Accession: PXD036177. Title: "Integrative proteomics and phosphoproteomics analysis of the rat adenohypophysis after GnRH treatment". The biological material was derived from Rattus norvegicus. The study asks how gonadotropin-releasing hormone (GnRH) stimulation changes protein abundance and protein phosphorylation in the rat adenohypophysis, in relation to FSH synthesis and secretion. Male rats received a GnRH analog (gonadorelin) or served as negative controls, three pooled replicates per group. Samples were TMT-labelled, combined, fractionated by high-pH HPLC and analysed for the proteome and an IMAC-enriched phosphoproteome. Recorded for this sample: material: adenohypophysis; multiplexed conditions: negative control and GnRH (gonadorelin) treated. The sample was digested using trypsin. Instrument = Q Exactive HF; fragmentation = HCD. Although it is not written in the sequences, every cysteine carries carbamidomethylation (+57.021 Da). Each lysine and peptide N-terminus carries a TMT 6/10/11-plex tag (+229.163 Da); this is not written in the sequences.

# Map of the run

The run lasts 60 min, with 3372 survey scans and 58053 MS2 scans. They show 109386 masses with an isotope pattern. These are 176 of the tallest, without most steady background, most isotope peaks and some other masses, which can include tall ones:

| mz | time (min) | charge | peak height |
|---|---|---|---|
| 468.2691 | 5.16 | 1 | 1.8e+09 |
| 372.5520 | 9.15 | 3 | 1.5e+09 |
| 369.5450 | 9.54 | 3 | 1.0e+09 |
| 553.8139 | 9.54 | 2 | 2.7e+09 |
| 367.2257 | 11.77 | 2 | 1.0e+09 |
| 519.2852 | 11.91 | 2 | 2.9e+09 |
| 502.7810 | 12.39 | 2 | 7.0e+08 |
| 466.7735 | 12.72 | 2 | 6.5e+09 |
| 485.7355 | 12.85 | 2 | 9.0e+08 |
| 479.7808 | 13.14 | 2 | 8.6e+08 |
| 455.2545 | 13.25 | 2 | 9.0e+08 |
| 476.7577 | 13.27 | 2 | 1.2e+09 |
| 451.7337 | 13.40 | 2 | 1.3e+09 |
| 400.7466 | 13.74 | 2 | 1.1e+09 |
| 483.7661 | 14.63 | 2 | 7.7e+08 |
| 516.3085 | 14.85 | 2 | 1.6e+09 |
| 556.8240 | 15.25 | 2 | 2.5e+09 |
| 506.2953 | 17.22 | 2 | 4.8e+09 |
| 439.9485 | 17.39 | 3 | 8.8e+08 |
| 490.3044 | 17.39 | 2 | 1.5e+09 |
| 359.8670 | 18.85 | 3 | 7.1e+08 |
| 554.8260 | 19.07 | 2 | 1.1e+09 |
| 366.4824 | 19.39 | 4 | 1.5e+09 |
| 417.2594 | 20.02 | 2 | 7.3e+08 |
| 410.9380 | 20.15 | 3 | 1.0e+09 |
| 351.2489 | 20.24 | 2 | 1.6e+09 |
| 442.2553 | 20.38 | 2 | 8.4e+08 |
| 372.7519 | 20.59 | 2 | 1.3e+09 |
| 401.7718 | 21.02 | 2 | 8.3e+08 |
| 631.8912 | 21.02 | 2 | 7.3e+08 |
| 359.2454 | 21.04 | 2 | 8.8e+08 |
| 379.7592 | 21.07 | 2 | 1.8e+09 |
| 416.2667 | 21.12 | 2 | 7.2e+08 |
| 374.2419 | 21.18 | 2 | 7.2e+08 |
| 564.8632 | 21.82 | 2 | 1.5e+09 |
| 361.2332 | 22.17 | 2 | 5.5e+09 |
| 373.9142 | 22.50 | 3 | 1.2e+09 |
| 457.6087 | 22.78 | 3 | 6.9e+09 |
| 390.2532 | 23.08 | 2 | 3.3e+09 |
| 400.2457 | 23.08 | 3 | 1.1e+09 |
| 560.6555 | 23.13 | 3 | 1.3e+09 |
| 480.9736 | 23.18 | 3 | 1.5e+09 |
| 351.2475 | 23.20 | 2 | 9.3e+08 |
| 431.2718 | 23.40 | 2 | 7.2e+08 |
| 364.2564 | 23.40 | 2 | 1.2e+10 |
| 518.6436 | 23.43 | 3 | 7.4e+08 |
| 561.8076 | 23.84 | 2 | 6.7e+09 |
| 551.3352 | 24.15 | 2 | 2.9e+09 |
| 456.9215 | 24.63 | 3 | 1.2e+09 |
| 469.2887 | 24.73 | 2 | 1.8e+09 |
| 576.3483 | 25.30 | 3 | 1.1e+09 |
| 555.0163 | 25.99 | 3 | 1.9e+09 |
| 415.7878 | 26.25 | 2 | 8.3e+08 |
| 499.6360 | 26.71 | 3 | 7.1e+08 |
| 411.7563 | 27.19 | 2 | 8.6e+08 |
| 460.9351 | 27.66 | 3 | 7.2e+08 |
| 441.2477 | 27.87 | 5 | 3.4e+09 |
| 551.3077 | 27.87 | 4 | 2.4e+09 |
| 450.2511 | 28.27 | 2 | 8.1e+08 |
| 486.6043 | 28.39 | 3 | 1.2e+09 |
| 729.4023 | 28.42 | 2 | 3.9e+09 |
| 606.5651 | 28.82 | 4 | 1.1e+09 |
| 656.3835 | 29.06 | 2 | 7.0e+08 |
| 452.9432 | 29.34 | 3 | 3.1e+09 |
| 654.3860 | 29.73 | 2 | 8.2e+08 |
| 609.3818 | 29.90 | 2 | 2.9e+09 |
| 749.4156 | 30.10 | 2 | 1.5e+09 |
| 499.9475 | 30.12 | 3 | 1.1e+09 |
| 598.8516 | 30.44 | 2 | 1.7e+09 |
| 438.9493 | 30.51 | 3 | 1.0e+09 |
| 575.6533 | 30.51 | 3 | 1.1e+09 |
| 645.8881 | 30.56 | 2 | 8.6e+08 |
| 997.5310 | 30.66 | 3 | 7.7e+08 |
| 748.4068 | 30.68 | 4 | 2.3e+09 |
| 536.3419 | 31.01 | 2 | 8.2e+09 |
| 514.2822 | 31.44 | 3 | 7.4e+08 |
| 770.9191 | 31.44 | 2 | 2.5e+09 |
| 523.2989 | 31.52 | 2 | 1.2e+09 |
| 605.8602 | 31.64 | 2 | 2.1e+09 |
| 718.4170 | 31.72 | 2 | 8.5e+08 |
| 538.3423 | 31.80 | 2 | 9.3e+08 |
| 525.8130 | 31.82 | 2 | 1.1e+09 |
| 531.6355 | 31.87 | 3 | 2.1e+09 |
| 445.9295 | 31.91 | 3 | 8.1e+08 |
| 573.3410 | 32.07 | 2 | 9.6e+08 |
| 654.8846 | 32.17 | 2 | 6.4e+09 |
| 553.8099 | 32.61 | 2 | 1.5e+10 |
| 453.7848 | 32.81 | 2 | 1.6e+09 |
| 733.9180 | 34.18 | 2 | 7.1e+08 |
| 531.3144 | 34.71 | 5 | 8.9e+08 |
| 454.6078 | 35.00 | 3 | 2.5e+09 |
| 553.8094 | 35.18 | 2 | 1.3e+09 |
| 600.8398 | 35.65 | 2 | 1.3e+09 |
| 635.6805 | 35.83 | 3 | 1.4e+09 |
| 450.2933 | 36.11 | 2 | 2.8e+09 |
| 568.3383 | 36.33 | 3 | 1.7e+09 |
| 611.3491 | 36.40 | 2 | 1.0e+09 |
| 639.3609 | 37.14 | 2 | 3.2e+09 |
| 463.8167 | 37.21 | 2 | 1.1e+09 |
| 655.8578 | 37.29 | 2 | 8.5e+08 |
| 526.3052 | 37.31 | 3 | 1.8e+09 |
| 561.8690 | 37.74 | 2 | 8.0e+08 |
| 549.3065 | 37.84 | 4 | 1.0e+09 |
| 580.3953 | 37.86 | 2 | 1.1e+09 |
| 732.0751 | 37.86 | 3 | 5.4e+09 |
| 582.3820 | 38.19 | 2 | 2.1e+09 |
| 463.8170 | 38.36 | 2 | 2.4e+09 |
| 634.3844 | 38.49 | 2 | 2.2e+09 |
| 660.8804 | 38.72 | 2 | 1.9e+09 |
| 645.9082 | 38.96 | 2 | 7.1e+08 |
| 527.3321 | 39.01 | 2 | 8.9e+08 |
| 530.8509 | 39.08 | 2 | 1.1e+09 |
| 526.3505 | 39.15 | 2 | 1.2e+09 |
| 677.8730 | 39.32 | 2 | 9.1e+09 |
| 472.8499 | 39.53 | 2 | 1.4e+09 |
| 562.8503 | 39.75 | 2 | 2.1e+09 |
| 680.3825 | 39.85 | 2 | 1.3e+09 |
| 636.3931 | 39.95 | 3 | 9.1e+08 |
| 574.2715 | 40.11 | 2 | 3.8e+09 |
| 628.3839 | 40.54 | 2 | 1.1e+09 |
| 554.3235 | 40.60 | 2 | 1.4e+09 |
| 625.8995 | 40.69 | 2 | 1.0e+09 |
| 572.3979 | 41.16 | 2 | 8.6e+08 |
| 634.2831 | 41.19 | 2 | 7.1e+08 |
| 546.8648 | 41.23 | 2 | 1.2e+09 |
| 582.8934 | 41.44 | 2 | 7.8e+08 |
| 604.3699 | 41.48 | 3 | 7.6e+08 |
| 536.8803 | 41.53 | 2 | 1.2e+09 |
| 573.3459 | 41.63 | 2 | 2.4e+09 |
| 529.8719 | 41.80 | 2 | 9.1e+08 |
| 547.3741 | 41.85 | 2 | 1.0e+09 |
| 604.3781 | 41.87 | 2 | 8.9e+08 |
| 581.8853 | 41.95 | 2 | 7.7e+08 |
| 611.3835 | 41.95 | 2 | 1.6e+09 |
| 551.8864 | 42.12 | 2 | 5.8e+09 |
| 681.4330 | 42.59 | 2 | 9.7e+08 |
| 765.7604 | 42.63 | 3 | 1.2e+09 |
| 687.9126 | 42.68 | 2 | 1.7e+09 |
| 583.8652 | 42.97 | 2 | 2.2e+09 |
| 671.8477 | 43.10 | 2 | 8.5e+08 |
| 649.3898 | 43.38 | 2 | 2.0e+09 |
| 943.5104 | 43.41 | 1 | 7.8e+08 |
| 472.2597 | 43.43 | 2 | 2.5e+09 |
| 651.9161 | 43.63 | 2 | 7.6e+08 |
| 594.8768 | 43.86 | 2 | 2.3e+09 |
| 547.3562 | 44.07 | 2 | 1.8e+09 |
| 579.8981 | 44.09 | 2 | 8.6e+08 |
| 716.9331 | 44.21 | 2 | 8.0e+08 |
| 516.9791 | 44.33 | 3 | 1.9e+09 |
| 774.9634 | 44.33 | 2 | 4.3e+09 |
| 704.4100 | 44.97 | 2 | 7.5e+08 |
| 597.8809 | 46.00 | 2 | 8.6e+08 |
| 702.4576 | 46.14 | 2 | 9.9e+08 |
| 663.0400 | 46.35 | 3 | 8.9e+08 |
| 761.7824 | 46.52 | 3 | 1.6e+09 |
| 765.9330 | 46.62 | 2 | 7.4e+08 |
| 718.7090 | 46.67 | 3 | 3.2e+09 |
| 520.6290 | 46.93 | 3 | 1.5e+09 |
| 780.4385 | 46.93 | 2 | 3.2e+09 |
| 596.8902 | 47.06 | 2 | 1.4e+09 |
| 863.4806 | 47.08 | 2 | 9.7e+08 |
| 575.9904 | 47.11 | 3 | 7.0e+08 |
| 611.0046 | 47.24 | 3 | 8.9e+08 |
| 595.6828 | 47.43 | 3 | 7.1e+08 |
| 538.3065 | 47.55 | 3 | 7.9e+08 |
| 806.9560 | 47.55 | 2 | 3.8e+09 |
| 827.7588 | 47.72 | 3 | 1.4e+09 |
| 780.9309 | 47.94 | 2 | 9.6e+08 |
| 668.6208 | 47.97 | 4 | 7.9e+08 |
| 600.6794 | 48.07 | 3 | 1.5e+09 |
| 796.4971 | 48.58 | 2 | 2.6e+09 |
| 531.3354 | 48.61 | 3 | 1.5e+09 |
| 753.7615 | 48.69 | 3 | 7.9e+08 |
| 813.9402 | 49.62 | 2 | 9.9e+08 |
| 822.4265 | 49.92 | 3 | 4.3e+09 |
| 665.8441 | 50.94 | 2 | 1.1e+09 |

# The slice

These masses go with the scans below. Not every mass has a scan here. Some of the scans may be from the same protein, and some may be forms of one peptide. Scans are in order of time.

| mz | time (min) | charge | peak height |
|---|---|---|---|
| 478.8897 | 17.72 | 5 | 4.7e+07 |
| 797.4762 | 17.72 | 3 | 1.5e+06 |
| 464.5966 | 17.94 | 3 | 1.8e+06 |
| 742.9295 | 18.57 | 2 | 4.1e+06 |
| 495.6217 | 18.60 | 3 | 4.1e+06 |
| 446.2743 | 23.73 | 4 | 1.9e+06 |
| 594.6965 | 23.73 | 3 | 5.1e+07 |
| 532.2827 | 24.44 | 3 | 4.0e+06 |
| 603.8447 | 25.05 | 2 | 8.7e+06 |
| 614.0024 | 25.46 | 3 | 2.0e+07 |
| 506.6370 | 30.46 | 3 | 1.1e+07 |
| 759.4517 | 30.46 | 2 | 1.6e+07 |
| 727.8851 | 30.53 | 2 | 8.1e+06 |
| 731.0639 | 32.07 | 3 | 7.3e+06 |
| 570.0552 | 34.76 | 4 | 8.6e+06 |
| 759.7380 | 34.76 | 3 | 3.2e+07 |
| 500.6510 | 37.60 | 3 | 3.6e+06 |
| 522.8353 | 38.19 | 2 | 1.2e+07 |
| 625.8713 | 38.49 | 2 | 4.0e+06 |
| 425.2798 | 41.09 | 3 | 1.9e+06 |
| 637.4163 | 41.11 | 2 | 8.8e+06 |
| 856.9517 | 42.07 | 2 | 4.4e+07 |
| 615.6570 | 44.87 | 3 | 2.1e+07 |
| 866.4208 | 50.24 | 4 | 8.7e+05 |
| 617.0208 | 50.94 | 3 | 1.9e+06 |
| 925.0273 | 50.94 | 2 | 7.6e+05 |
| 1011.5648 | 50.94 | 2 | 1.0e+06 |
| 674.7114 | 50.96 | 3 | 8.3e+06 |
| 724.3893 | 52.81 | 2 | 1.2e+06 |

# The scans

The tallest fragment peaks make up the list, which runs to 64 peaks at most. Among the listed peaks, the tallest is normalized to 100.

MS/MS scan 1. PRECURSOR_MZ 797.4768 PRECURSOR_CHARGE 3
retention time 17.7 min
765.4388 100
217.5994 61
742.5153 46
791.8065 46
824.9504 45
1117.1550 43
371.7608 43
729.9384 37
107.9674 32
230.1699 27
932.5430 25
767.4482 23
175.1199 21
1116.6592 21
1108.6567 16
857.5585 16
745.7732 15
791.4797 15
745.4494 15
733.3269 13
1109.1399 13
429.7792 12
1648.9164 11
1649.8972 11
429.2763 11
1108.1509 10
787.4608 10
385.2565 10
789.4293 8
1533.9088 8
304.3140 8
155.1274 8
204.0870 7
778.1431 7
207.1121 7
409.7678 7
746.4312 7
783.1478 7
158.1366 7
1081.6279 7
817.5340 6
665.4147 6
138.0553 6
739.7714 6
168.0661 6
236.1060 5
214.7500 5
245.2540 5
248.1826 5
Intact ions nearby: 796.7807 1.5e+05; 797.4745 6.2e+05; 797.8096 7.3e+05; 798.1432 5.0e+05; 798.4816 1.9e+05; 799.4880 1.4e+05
Assignments:
y1 175.1199
y3 385.2565
y4 742.5153
y4(2+) 371.7608
y5(2+) 429.2763
y7(2+) 665.4147
y8(2+) 729.9384
y9(2+) 787.4608
b3 817.5340
b4 932.5430
b7(2+) 767.4482
b8 1648.9164
b8(2+) 824.9504
b11(2+) 1108.6567
prec-18(3+) 791.4797
prec-17(3+) 791.8065
cleaved tag 230.1699
y5(2+) M+1 429.7792
Best hit: TKEDEKDDKPIR
Estimated probability: 99%

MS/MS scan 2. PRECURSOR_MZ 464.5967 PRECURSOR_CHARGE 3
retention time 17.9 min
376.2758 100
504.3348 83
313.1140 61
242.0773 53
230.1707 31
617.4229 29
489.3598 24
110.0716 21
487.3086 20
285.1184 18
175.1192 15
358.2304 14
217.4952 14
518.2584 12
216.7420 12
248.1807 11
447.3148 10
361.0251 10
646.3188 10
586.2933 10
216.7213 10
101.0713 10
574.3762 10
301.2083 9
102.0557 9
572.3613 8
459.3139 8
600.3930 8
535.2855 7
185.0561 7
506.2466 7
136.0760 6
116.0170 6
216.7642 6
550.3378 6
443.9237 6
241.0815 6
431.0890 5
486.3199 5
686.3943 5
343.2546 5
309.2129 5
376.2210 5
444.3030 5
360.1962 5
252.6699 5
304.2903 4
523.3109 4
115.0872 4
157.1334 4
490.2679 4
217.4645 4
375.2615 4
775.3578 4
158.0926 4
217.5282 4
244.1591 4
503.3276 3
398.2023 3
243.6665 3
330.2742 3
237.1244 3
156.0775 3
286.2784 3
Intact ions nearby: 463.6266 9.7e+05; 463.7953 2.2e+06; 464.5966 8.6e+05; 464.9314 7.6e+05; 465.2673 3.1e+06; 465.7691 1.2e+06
Assignments:
y1 376.2758
y2 489.3598
y3 617.4229
y3(2+) 309.2129
b1 358.2304
b2 518.2584
b3 646.3188
b4 775.3578
y3-17 600.3930
a2 490.2679
immonium Q 101.0713
immonium E 102.0557
cleaved tag 230.1707
Best hit: QCQEQLK
Estimated probability: 95%

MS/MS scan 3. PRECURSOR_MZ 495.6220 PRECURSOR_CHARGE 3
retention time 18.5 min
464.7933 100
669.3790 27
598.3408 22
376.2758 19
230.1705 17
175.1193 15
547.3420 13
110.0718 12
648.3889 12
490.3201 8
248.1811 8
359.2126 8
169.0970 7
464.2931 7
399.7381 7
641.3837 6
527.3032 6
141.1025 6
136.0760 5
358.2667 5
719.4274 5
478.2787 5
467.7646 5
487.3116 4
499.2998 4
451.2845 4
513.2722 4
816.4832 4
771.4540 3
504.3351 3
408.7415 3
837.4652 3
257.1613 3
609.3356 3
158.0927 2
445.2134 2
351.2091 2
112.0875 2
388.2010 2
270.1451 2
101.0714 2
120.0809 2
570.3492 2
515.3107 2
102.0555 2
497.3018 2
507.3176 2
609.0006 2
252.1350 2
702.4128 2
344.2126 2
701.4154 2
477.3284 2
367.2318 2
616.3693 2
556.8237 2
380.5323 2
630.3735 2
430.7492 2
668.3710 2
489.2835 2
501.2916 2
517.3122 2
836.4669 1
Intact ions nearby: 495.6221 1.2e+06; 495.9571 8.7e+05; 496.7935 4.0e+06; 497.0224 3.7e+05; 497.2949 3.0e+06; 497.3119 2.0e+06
Assignments:
y1 376.2758
y2 490.3201
y3 547.3420
y4 648.3889
y5 719.4274
y6 816.4832
y6(2+) 408.7415
b1 359.2126
b3 527.3032
b4 598.3408
b5 669.3790
b7 837.4652
y1-18 358.2667
y4-18 630.3735
y5-18 701.4154
y5-18(2+) 351.2091
y6-18(2+) 399.7381
a4 570.3492
a5 641.3837
internal PAT-18 252.1350
internal PAT 270.1451
immonium E 102.0555
cleaved tag 230.1705
Best hit: EPAAAPATGNK
Estimated probability: 99%

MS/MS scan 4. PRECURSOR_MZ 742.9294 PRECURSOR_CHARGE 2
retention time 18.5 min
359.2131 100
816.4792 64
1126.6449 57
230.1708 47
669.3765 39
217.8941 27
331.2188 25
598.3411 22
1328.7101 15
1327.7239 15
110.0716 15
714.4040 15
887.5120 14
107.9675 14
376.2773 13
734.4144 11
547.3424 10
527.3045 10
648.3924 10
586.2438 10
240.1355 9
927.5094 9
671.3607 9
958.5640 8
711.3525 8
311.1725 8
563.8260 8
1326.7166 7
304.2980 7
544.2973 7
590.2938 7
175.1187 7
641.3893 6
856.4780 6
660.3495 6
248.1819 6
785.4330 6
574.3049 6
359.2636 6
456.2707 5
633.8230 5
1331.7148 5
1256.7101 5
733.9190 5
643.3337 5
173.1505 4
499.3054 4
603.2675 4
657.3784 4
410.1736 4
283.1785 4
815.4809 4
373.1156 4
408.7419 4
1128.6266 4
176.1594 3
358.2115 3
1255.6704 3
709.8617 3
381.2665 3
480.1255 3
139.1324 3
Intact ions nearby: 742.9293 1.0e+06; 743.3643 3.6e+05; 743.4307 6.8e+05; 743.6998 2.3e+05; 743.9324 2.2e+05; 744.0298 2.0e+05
Same neutral mass as scan 3, in a different charge state and at about the same time. Recurring here: that scan's b3, b4, b5, y1, y3, y4, y6 and y6(2+).
Assignments:
y1 376.2773
y3 547.3424
y4 648.3924
y6 816.4792
y6(2+) 408.7419
y7 887.5120
y8 958.5640
y10 1126.6449
y10(2+) 563.8260
b1 359.2131
b2 456.2707
b3 527.3045
b4 598.3411
b5 669.3765
a1 331.2188
a3 499.3054
prec-18(2+) 733.9190
prec-17(2+) 734.4144
internal PAA 240.1355
internal PAAA 311.1725
cleaved tag 230.1708
Best hit: EPAAAPATGNK
Estimated probability: 99%

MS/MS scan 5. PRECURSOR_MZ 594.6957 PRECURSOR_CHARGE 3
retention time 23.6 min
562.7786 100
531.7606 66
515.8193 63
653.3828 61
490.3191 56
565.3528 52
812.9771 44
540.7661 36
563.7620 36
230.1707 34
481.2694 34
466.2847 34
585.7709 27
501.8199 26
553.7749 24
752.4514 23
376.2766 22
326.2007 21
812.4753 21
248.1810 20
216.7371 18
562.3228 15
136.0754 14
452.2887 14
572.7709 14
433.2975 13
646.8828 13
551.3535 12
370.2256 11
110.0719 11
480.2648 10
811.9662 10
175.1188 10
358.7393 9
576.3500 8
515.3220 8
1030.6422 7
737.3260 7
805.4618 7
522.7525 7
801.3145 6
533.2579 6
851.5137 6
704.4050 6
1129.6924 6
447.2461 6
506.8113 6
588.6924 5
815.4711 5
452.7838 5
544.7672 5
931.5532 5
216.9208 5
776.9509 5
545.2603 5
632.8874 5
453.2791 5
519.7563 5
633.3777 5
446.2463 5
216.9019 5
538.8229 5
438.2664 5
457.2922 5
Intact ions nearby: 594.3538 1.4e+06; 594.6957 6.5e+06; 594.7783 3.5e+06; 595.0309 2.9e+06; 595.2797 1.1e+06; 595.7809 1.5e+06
Assignments:
y1 376.2766
y2 433.2975
y3 490.3191
y4 653.3828
y5 752.4514
y6 851.5137
b2(2+) 358.7393
b5(2+) 466.2847
b6(2+) 515.8193
b7 1129.6924
b7(2+) 565.3528
b8(2+) 646.8828
b6-18(2+) 506.8113
prec-18(3+) 588.6924
immonium Y 136.0754
cleaved tag 230.1707
Best hit: KEGGTVVYGGK
Estimated probability: 99%

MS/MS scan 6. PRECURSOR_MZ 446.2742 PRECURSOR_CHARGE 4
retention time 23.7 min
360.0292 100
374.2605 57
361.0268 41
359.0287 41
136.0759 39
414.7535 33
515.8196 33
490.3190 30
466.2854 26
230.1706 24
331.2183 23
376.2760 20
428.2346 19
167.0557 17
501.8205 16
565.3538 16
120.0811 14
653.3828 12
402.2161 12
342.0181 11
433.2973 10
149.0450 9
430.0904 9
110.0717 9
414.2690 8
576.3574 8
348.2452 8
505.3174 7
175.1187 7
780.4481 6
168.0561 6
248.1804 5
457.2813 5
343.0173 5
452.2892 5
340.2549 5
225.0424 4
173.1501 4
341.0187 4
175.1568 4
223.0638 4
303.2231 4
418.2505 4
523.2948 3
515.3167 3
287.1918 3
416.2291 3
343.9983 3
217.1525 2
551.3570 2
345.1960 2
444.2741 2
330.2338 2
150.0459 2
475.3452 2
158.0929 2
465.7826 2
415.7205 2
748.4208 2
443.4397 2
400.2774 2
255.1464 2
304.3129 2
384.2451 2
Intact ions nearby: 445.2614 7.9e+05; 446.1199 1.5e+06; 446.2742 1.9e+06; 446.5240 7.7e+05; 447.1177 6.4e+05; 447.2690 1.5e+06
Same neutral mass as scan 5, at another charge and at about the same time. Shared peaks include that scan's b5(2+), b6(2+), b7(2+), y1, y2, y3 and y4.
Assignments:
y1 376.2760
y2 433.2973
y2(2+) 217.1525
y3 490.3190
y4 653.3828
b5(2+) 466.2854
b6(2+) 515.8196
b7(2+) 565.3538
b5-18(2+) 457.2813
immonium Y 136.0759
cleaved tag 230.1706
Best hit: KEGGTVVYGGK
Estimated probability: 99%

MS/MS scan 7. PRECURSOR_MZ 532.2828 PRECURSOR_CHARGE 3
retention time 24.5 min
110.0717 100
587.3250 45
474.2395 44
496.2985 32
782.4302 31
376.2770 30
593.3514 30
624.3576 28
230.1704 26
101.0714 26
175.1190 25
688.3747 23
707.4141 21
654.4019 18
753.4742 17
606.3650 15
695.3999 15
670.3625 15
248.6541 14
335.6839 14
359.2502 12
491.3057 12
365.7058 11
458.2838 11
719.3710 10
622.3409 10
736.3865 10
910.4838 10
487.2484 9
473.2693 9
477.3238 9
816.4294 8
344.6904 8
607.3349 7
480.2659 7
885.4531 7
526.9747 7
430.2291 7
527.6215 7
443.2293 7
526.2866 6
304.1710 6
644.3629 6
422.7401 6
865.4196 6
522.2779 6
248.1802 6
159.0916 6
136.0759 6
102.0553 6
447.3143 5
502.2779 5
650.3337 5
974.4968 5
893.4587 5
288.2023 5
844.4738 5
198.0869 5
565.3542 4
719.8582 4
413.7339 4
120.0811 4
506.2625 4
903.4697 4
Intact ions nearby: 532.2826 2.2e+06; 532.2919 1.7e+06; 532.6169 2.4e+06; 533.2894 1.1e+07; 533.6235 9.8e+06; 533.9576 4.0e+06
Assignments:
y1 376.2770
y2 491.3057
y3 622.3409
y4 736.3865
y5 865.4196
b2 480.2659
b3 593.3514
b4(2+) 365.7058
b5(2+) 430.2291
b6(2+) 487.2484
y1-17 359.2502
y4-17 719.3710
a3 565.3542
prec-18(3+) 526.2866
immonium E 102.0553
immonium H 110.0717
immonium Y 136.0759
cleaved tag 230.1704
Best hit: YSLHENMDK
Estimated probability: 99%
Likely co-fragmented peptide: EVPVVHTETK [z=3] - b2 458.2838, y2 477.3238, y3 606.3650, b4 654.4019, y4 707.4141, b5 753.4742, y5 844.4738

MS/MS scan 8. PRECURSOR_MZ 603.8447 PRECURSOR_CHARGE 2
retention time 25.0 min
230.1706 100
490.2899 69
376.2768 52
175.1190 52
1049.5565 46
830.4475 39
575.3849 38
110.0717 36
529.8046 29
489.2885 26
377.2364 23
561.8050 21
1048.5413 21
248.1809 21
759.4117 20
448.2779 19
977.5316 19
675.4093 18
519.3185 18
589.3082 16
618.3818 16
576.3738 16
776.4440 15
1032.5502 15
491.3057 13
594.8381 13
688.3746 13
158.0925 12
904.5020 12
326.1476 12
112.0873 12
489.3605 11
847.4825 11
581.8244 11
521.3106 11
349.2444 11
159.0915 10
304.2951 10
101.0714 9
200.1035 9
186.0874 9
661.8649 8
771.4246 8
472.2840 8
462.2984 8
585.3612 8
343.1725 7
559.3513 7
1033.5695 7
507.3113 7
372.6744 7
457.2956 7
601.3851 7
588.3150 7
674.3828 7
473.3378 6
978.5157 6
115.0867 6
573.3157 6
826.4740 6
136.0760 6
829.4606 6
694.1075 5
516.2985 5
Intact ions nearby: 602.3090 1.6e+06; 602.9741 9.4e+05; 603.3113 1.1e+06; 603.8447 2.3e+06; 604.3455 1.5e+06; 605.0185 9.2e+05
Assignments:
y1 175.1190
y6 589.3082
y7 688.3746
y8 759.4117
y9 830.4475
b1 377.2364
b2 448.2779
b3 519.3185
b4 618.3818
b5 675.4093
b6 776.4440
b7 847.4825
b8 904.5020
b9 1032.5502
y1-17 158.0925
y3-17 343.1725
b7-18 829.4606
a1 349.2444
prec-18(2+) 594.8381
immonium Q 101.0714
immonium R-17 112.0873
cleaved tag 230.1706
Best hit: FAAVGTAGQR
Estimated probability: 99%

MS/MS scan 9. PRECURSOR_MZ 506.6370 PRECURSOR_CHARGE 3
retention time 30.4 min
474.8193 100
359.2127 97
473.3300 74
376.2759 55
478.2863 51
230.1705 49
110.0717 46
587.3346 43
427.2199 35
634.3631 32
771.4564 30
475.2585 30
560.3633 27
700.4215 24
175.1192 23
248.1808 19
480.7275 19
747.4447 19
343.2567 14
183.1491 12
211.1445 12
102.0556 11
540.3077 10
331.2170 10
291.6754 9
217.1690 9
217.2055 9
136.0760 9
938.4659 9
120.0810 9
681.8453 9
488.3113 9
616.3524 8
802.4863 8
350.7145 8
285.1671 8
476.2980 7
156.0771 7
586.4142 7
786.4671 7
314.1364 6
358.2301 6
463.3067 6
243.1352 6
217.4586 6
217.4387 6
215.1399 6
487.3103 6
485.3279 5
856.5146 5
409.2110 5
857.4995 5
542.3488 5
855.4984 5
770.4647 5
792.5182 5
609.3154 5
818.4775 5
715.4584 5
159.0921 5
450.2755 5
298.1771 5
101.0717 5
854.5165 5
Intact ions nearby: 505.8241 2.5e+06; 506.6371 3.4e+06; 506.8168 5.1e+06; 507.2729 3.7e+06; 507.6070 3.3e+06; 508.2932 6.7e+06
Assignments:
y1 376.2759
y3 634.3631
y4 747.4447
y5 818.4775
b1 358.2301
b3 587.3346
b4 700.4215
b5 771.4564
y2-18 487.3103
y3-18 616.3524
immonium Q 101.0717
immonium E 102.0556
cleaved tag 230.1705
Best hit: QTQLALEEK
Estimated probability: 99%

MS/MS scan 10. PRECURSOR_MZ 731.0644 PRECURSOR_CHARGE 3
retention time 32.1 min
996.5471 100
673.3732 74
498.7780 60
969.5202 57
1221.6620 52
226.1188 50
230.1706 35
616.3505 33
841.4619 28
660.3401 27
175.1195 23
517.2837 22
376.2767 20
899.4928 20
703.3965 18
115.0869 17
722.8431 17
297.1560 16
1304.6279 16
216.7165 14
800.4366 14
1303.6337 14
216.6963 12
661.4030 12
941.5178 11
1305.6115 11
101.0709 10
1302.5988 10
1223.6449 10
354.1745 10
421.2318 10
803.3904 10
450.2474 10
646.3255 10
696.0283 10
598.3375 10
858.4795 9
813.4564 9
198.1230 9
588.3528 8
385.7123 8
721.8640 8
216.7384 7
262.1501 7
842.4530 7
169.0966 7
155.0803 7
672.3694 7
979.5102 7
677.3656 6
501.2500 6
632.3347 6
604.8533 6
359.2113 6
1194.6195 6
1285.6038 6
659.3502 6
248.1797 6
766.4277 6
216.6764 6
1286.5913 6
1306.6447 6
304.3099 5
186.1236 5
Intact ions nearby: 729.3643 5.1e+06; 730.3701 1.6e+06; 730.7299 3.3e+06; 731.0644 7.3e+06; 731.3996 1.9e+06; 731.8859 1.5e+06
Assignments:
y1 175.1195
y2 262.1501
y5 632.3347
y8 899.4928
y8(2+) 450.2474
y9 996.5471
y9(2+) 498.7780
y11 1221.6620
b1 359.2113
b3 517.2837
b4 616.3505
b5 673.3732
b7 841.4619
b8 969.5202
b10 1194.6195
y4-18 501.2500
y9-17 979.5102
b4-18 598.3375
a4 588.3528
internal GP 155.0803
internal PA 169.0966
internal QP-28 198.1230
internal QP 226.1188
internal PAQ 297.1560
internal QPQ 354.1745
immonium Q 101.0709
cleaved tag 230.1706
Best hit: EASVGPAQPQPPAVIQESR at M+1
Estimated probability: 99%

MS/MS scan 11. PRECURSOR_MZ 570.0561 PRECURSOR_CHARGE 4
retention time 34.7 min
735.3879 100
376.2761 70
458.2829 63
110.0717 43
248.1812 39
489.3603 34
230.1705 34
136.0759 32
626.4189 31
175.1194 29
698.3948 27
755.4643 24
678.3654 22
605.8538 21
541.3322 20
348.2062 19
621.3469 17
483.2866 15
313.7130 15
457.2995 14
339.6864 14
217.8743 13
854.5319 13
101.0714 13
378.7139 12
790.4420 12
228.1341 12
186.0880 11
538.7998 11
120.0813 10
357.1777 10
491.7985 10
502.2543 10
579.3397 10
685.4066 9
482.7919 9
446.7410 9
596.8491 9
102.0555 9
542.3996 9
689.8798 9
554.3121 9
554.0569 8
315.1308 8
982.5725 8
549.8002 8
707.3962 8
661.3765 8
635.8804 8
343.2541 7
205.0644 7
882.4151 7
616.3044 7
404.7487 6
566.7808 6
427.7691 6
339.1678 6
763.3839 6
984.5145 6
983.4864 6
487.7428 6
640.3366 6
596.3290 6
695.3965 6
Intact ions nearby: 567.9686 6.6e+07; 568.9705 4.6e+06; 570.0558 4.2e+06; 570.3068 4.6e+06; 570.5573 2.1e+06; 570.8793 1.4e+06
Assignments:
y1 376.2761
y2 489.3603
y3 626.4189
y3(2+) 313.7130
y4 755.4643
y5 854.5319
y5(2+) 427.7691
y6(2+) 491.7985
y7(2+) 541.3322
y8(2+) 605.8538
y10(2+) 698.3948
b1 343.2541
b2 458.2829
b3 621.3469
b4 678.3654
b5 735.3879
b6 882.4151
y6-18(2+) 482.7919
y6-17(2+) 483.2866
y8-18(2+) 596.8491
y9-17(2+) 661.3765
y10-17(2+) 689.8798
a5 707.3962
prec-64(4+) 554.0569
internal GQ 186.0880
internal GM[Oxidation] 205.0644
internal VQ 228.1341
internal GQE 315.1308
internal QEV-18 339.1678
internal QEV 357.1777
immonium Q 101.0714
immonium E 102.0555
immonium H 110.0717
immonium Y 136.0759
cleaved tag 230.1705
prec-64(4+) M+1 554.3121
Best hit: LDYGGM[Oxidation]GQEVQVEHIK
Estimated probability: 99%

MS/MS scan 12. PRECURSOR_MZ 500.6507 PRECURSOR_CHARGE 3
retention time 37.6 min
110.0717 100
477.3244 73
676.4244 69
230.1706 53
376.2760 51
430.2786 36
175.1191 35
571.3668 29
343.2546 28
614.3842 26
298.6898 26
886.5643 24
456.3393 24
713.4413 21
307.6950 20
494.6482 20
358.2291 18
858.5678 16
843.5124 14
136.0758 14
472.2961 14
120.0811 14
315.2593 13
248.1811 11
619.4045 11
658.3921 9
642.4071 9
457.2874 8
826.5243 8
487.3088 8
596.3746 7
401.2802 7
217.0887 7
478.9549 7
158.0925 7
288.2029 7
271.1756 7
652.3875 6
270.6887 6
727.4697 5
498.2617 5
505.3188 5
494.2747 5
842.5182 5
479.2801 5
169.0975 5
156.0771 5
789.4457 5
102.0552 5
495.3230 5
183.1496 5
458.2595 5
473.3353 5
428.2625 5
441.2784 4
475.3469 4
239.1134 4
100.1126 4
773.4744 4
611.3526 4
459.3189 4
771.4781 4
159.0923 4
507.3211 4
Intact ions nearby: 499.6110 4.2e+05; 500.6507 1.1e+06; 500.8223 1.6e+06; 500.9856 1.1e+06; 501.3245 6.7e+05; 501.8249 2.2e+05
Assignments:
y1 376.2760
y2 477.3244
y3 614.3842
y3(2+) 307.6950
y4 727.4697
y6(2+) 441.2784
b1 343.2546
b2 456.3393
b3 619.4045
b4 676.4244
b5 773.4744
b6 886.5643
y2-18 459.3189
y3-18 596.3746
y3-18(2+) 298.6898
a1 315.2593
a6 858.5678
prec-18(3+) 494.6482
internal HT 239.1134
immonium H 110.0717
immonium Y 136.0758
cleaved tag 230.1706
Best hit: ILYGPLHTK
Estimated probability: 99%

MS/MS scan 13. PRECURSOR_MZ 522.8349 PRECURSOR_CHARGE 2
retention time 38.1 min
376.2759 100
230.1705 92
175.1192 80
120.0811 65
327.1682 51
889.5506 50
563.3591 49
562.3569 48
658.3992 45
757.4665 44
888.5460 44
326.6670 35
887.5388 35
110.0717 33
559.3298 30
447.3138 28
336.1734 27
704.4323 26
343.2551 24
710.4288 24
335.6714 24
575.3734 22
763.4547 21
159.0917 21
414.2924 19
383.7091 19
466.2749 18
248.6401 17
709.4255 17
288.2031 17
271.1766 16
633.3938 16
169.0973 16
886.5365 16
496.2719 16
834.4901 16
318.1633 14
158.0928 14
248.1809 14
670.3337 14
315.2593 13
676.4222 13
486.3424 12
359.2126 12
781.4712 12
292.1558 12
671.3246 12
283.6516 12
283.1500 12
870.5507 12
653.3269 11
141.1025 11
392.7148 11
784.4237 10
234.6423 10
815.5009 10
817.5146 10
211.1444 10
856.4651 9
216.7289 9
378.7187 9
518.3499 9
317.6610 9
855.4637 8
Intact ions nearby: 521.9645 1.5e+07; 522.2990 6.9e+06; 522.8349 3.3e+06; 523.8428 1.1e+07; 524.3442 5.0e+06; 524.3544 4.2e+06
Assignments:
y1 175.1192
y2 288.2031
y4 486.3424
b3 559.3298
b4 658.3992
b5 757.4665
b6 870.5507
y1-17 158.0928
y2-17 271.1766
cleaved tag 230.1705
Best hit: SLEVVLR
Estimated probability: 45%

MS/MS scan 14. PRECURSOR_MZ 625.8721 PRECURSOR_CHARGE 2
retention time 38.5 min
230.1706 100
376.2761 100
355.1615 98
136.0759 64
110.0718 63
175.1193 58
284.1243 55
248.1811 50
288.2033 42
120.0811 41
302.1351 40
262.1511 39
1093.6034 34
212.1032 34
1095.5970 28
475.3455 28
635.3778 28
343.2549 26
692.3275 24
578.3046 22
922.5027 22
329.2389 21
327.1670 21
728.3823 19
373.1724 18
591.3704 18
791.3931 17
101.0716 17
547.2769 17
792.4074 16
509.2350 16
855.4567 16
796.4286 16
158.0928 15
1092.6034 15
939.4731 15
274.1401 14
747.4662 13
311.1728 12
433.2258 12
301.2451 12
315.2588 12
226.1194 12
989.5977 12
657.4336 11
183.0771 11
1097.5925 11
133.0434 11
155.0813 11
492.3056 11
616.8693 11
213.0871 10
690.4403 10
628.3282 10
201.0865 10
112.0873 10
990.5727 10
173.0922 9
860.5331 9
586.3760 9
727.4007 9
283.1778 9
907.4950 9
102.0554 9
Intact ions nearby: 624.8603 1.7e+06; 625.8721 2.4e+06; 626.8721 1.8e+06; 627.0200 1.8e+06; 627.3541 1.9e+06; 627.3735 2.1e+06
Assignments:
y1 175.1193
y2 262.1511
y8 922.5027
b1 329.2389
b2 492.3056
b3 591.3704
b4 690.4403
b5 747.4662
b7 989.5977
y1-17 158.0928
a1 301.2451
prec-18(2+) 616.8693
immonium E 102.0554
immonium R-17 112.0873
immonium Y 136.0759
cleaved tag 230.1706
Best hit: VYVVGLESR
Estimated probability: 99%

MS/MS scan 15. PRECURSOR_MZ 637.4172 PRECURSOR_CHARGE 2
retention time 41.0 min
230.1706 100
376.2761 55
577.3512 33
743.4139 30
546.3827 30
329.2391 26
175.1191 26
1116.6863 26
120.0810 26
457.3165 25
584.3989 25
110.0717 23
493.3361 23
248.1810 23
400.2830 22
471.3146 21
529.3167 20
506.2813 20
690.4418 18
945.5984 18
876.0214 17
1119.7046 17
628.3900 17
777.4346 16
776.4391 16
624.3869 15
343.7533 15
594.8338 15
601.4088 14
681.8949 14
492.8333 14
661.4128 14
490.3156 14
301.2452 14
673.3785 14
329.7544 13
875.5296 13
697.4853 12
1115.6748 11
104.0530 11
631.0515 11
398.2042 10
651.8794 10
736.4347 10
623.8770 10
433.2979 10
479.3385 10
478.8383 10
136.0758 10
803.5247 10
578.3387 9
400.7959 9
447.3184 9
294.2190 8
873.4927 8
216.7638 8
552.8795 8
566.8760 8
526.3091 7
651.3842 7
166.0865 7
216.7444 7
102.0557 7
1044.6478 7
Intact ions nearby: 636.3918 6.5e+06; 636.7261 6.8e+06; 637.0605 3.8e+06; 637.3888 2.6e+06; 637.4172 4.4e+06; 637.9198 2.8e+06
Assignments:
y1 376.2761
y2 433.2979
y3 490.3156
y4 577.3512
y5 690.4418
y6 803.5247
y8 945.5984
b1 329.2391
b2 400.2830
b3 471.3146
b4 584.3989
b5 697.4853
a1 301.2452
cleaved tag 230.1706
Best hit: VAALISGGK
Estimated probability: 99%

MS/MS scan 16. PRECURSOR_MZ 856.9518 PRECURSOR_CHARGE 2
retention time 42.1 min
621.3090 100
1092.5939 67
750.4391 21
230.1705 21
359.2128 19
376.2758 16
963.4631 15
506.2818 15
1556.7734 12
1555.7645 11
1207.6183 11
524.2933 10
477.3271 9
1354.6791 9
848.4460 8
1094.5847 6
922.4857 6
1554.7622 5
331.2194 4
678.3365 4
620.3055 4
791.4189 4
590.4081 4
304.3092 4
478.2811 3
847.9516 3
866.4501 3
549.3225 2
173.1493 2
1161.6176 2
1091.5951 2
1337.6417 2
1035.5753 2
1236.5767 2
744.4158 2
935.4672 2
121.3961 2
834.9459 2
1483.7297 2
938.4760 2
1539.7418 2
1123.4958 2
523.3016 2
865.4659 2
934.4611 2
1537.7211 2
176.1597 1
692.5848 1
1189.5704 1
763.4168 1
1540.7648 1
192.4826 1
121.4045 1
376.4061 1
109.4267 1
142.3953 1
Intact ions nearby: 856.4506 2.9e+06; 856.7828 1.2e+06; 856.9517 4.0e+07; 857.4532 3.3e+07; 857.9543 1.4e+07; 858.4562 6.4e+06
Assignments: no assignments
Best hit: unassigned

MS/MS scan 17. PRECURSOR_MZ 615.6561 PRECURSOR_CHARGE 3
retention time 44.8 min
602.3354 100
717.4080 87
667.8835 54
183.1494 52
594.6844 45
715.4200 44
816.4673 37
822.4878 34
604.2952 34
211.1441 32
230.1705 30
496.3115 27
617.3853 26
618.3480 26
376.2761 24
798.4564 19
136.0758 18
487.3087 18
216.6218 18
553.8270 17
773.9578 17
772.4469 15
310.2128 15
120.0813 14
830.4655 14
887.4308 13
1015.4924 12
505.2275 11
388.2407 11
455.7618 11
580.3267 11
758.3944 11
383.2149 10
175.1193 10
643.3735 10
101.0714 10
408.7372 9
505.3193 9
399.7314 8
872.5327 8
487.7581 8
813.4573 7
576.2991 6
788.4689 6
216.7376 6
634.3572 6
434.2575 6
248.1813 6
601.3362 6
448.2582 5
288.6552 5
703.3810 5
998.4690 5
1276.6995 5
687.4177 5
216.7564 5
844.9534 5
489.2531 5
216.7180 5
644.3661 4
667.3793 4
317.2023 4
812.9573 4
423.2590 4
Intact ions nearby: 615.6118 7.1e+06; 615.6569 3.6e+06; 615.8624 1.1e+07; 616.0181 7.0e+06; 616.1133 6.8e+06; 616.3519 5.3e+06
Assignments:
y1 175.1193
y3 383.2149
y5 643.3735
y6 758.3944
y7 887.4308
y8 1015.4924
b2 505.2275
b3 604.2952
b5 830.4655
y8-17 998.4690
a1 317.2023
a3 576.2991
immonium Q 101.0714
immonium F 120.0813
cleaved tag 230.1705
Best hit: DCVLLQEDFLAHR
Estimated probability: 90%
Likely co-fragmented peptide: SAVDLTPIVVEDKEEK [z=4] - y1 376.2761, b2 388.2407, b3 487.3087, y2 505.3193, b4 602.3354, y3 634.3572, b5 715.4200, b6 816.4673

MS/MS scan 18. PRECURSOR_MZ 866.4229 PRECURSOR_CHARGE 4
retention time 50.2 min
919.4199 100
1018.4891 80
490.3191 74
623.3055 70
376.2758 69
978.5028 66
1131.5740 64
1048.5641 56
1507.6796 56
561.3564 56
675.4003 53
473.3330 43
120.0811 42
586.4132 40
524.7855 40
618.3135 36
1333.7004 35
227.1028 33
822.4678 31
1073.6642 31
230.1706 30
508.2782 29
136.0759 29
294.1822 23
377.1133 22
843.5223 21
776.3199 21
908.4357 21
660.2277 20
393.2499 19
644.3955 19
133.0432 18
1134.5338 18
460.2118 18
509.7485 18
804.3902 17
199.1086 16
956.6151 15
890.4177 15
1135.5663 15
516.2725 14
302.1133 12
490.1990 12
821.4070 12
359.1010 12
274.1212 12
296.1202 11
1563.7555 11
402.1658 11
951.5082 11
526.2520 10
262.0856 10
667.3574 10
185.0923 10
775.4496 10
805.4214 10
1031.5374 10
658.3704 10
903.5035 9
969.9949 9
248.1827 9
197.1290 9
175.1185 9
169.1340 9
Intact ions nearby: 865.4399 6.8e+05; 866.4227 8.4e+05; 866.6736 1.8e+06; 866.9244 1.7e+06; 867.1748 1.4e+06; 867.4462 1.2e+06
Assignments:
y1 376.2758
y2 490.3191
y3 561.3564
y4 675.4003
y5 822.4678
y6 951.5082
y7 1048.5641
y7(2+) 524.7855
y10 1333.7004
y10(2+) 667.3574
y12 1563.7555
y16(2+) 978.5028
b3 618.3135
b4 804.3902
b5 919.4199
b6 1018.4891
b7 1131.5740
b10 1507.6796
y4-17 658.3704
y7-17 1031.5374
y7-17(2+) 516.2725
y16-17(2+) 969.9949
internal PV-28 169.1340
internal SP 185.0923
internal PV 197.1290
internal PT 199.1086
internal PE 227.1028
internal CT 262.0856
internal LC 274.1212
internal PPV 294.1822
internal WD 302.1133
internal CTD-18 359.1010
internal CTD 377.1133
internal PPVV 393.2499
internal LCTD 490.1990
internal PPVVD 508.2782
internal PVVDD 526.2520
internal PPVVDD 623.3055
immonium F 120.0811
immonium C(cam) 133.0432
cleaved tag 230.1706
Best hit: DLCWDVLCTDPPVVDDPTSPEFNANK
Estimated probability: 99%

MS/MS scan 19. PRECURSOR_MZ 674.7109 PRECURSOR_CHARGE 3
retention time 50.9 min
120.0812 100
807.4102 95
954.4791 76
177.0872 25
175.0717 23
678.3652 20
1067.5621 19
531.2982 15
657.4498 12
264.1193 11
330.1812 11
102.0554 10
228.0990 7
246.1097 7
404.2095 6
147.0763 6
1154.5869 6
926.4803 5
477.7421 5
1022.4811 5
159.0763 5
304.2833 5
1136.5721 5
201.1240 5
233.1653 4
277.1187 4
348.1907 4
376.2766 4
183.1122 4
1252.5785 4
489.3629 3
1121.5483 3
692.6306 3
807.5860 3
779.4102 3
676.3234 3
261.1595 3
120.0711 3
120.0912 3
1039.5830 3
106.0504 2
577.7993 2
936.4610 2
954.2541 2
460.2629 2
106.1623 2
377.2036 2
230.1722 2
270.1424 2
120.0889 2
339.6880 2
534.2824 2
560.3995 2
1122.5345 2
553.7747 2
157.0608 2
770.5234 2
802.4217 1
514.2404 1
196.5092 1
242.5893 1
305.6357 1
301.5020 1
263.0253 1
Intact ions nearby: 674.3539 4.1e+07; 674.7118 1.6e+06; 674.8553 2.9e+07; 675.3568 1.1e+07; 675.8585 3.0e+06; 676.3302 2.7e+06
Assignments:
y1 376.2766
y2 489.3629
y3 560.3995
y4 657.4498
y5 770.5234
b7 1022.4811
b8 1121.5483
b9 1252.5785
immonium E 102.0554
immonium F 120.0812
cleaved tag 230.1722
Best hit: FGLEGCEVMIPALK
Estimated probability: 98%

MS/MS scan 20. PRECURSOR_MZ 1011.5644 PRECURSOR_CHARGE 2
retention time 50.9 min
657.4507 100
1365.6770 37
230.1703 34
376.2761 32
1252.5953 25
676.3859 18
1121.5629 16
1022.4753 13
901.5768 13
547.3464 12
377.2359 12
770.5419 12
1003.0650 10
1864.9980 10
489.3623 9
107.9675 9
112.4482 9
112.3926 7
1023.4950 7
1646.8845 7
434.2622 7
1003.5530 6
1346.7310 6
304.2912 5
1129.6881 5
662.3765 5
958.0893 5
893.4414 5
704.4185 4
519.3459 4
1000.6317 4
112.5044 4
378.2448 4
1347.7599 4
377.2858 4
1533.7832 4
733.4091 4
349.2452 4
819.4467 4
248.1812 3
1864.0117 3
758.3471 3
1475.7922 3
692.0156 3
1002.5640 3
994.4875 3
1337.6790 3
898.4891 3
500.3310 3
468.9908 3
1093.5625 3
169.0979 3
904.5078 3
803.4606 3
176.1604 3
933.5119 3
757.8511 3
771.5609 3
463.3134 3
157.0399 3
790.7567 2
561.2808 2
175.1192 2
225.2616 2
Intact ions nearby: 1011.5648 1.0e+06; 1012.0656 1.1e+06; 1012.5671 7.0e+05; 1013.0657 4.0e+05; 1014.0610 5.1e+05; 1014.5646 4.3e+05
Same neutral mass as scan 19, at another charge and at about the same time. The peaks in common include scan 19's b7, b8, b9, y1, y2 and y4.
Assignments:
y1 376.2761
y2 489.3623
y4 657.4507
y5 770.5419
y6 901.5768
y7 1000.6317
y8 1129.6881
y10 1346.7310
y11 1475.7922
b1 377.2359
b2 434.2622
b3 547.3464
b4 676.3859
b5 733.4091
b6 893.4414
b7 1022.4753
b8 1121.5629
b9 1252.5953
b10 1365.6770
b12 1533.7832
a1 349.2452
a3 519.3459
a7 994.4875
a8 1093.5625
a10 1337.6790
prec-18(2+) 1002.5640
prec-17(2+) 1003.0650
internal PA 169.0979
cleaved tag 230.1703
Best hit: FGLEGCEVMIPALK
Estimated probability: 99%

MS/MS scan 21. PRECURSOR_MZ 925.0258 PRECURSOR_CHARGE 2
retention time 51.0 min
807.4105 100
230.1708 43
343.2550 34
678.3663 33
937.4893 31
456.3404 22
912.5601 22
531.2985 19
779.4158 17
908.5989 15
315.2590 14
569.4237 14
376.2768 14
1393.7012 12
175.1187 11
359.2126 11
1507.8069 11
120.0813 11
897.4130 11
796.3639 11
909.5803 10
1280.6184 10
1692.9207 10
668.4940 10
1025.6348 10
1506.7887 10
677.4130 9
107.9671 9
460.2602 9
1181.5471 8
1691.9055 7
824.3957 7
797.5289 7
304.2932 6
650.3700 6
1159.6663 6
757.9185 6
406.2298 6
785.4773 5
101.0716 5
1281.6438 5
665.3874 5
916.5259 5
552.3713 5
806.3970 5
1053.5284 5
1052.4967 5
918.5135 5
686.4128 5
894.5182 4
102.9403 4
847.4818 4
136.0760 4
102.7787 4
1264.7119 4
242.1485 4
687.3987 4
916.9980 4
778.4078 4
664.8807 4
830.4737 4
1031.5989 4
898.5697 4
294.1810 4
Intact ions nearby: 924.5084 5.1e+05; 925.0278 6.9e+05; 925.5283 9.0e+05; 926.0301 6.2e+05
Assignments:
y1 175.1187
y6 824.3957
y7 937.4893
y8 1052.4967
y9 1181.5471
y10 1280.6184
y11 1393.7012
y12 1506.7887
b1 343.2550
b2 456.3404
b3 569.4237
b4 668.4940
b5 797.5289
b6 912.5601
b7 1025.6348
a1 315.2590
prec-17(2+) 916.5259
immonium Q 101.0716
immonium F 120.0813
immonium Y 136.0760
cleaved tag 230.1708
Best hit: IILVEDLPNQFYR
Estimated probability: 99%

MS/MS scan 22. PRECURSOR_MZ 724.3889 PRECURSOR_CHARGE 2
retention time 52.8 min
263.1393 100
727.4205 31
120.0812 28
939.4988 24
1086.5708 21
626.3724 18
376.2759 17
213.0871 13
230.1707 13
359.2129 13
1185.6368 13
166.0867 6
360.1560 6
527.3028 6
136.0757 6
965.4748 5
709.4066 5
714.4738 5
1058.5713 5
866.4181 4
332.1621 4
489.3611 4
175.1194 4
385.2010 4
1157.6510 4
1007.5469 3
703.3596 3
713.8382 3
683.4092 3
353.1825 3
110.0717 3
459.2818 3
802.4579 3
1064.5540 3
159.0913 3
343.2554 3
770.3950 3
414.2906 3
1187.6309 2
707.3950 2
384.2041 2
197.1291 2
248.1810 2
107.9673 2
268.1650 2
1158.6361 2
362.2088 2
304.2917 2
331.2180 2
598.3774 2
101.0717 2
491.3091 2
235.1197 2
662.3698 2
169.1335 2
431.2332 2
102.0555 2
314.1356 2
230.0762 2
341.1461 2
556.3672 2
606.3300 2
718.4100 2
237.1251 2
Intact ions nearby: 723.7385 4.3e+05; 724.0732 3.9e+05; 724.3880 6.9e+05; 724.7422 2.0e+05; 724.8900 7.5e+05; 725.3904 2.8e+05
Assignments:
y1 166.0867
y2 263.1393
y3 362.2088
b1 359.2129
b3 527.3028
b4 626.3724
b5 727.4205
b7 939.4988
b8 1086.5708
b9 1185.6368
b5-18 709.4066
a1 331.2180
a4 598.3774
a8 1058.5713
internal VP-28 169.1335
internal VP 197.1291
internal PD 213.0871
internal PAV 268.1650
internal TPD 314.1356
internal PDF 360.1560
immonium E 102.0555
immonium F 120.0812
cleaved tag 230.1707
Best hit: EPAVTPDFVPF
Estimated probability: 99%

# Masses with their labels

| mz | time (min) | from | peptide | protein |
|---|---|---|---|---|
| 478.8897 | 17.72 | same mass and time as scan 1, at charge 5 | TKEDEKDDKPIR | Psmc2 |
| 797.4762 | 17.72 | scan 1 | TKEDEKDDKPIR | Psmc2 |
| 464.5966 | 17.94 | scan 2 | QCQEQLK | Plvap |
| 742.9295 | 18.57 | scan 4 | EPAAAPATGNK | Ogdhl |
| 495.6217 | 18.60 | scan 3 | EPAAAPATGNK | Ogdhl |
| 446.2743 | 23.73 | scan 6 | KEGGTVVYGGK | Aldh7a1 |
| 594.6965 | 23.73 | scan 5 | KEGGTVVYGGK | Aldh7a1 |
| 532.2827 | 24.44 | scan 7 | YSLHENMDK | Abhd6 |
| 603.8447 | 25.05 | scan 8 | FAAVGTAGQR | Aldh7a1 |
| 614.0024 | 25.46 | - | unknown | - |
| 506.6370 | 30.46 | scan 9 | QTQLALEEK | Plvap |
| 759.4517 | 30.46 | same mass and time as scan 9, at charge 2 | QTQLALEEK | Plvap |
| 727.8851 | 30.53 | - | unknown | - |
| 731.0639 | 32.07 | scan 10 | EASVGPAQPQPPAVIQESR at M+1 | Ogdhl |
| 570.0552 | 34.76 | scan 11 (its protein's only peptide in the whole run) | LDYGGM[Oxidation]GQEVQVEHIK | Cmbl (rests on one peptide) |
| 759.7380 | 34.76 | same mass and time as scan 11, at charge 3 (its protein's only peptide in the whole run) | LDYGGM[Oxidation]GQEVQVEHIK | Cmbl (rests on one peptide) |
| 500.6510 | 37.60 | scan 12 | ILYGPLHTK | Aldh7a1 |
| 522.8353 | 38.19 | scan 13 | SLEVVLR (only a guess) | Mcm6, if the peptide is right |
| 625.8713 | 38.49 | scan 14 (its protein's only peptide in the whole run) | VYVVGLESR | Creb3 (rests on one peptide) |
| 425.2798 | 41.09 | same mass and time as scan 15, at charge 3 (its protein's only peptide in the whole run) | VAALISGGK | Dph6 (rests on one peptide) |
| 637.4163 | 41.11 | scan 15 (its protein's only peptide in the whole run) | VAALISGGK | Dph6 (rests on one peptide) |
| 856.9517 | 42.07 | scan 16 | unknown | - |
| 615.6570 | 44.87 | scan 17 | DCVLLQEDFLAHR | RIKEN cDNA 2510039O18 gene like (A0A8I5ZM35) |
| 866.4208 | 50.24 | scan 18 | DLCWDVLCTDPPVVDDPTSPEFNANK | Man2b1 |
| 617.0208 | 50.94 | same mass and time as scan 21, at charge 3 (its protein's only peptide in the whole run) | IILVEDLPNQFYR | Rad17 (rests on one peptide) |
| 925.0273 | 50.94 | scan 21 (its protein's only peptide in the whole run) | IILVEDLPNQFYR | Rad17 (rests on one peptide) |
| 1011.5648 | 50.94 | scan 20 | FGLEGCEVMIPALK | Ogdhl |
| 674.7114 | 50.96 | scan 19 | FGLEGCEVMIPALK | Ogdhl |
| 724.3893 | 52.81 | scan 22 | EPAVTPDFVPF | RIKEN cDNA 2510039O18 gene like (A0A8I5ZM35) |

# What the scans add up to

- Scans 2 and 9: 2 peptides of Plasmalemma vesicle-associated protein (Plvap, Q9WV78). These scans cover residues 141-147 and 340-348 of its 438 residues.
- Scans 3, 4, 10, 19 and 20: 3 peptides of 2-oxoglutarate dehydrogenase-like, mitochondrial (Ogdhl, D3ZQD3). These scans cover residues 80-98, 265-278 and 975-985 of its 1010 residues.
- Scans 5, 6, 8 and 12: 3 peptides of Alpha-aminoadipic semialdehyde dehydrogenase (Aldh7a1, Q64057). These scans cover residues 320-329, 367-375 and 390-400 of its 539 residues.
- Scans 17 and 22: 2 peptides of RIKEN cDNA 2510039O18 gene like (2510039O18Rikl, A0A8I5ZM35). These scans cover residues 115-125 and 184-196 of its 688 residues.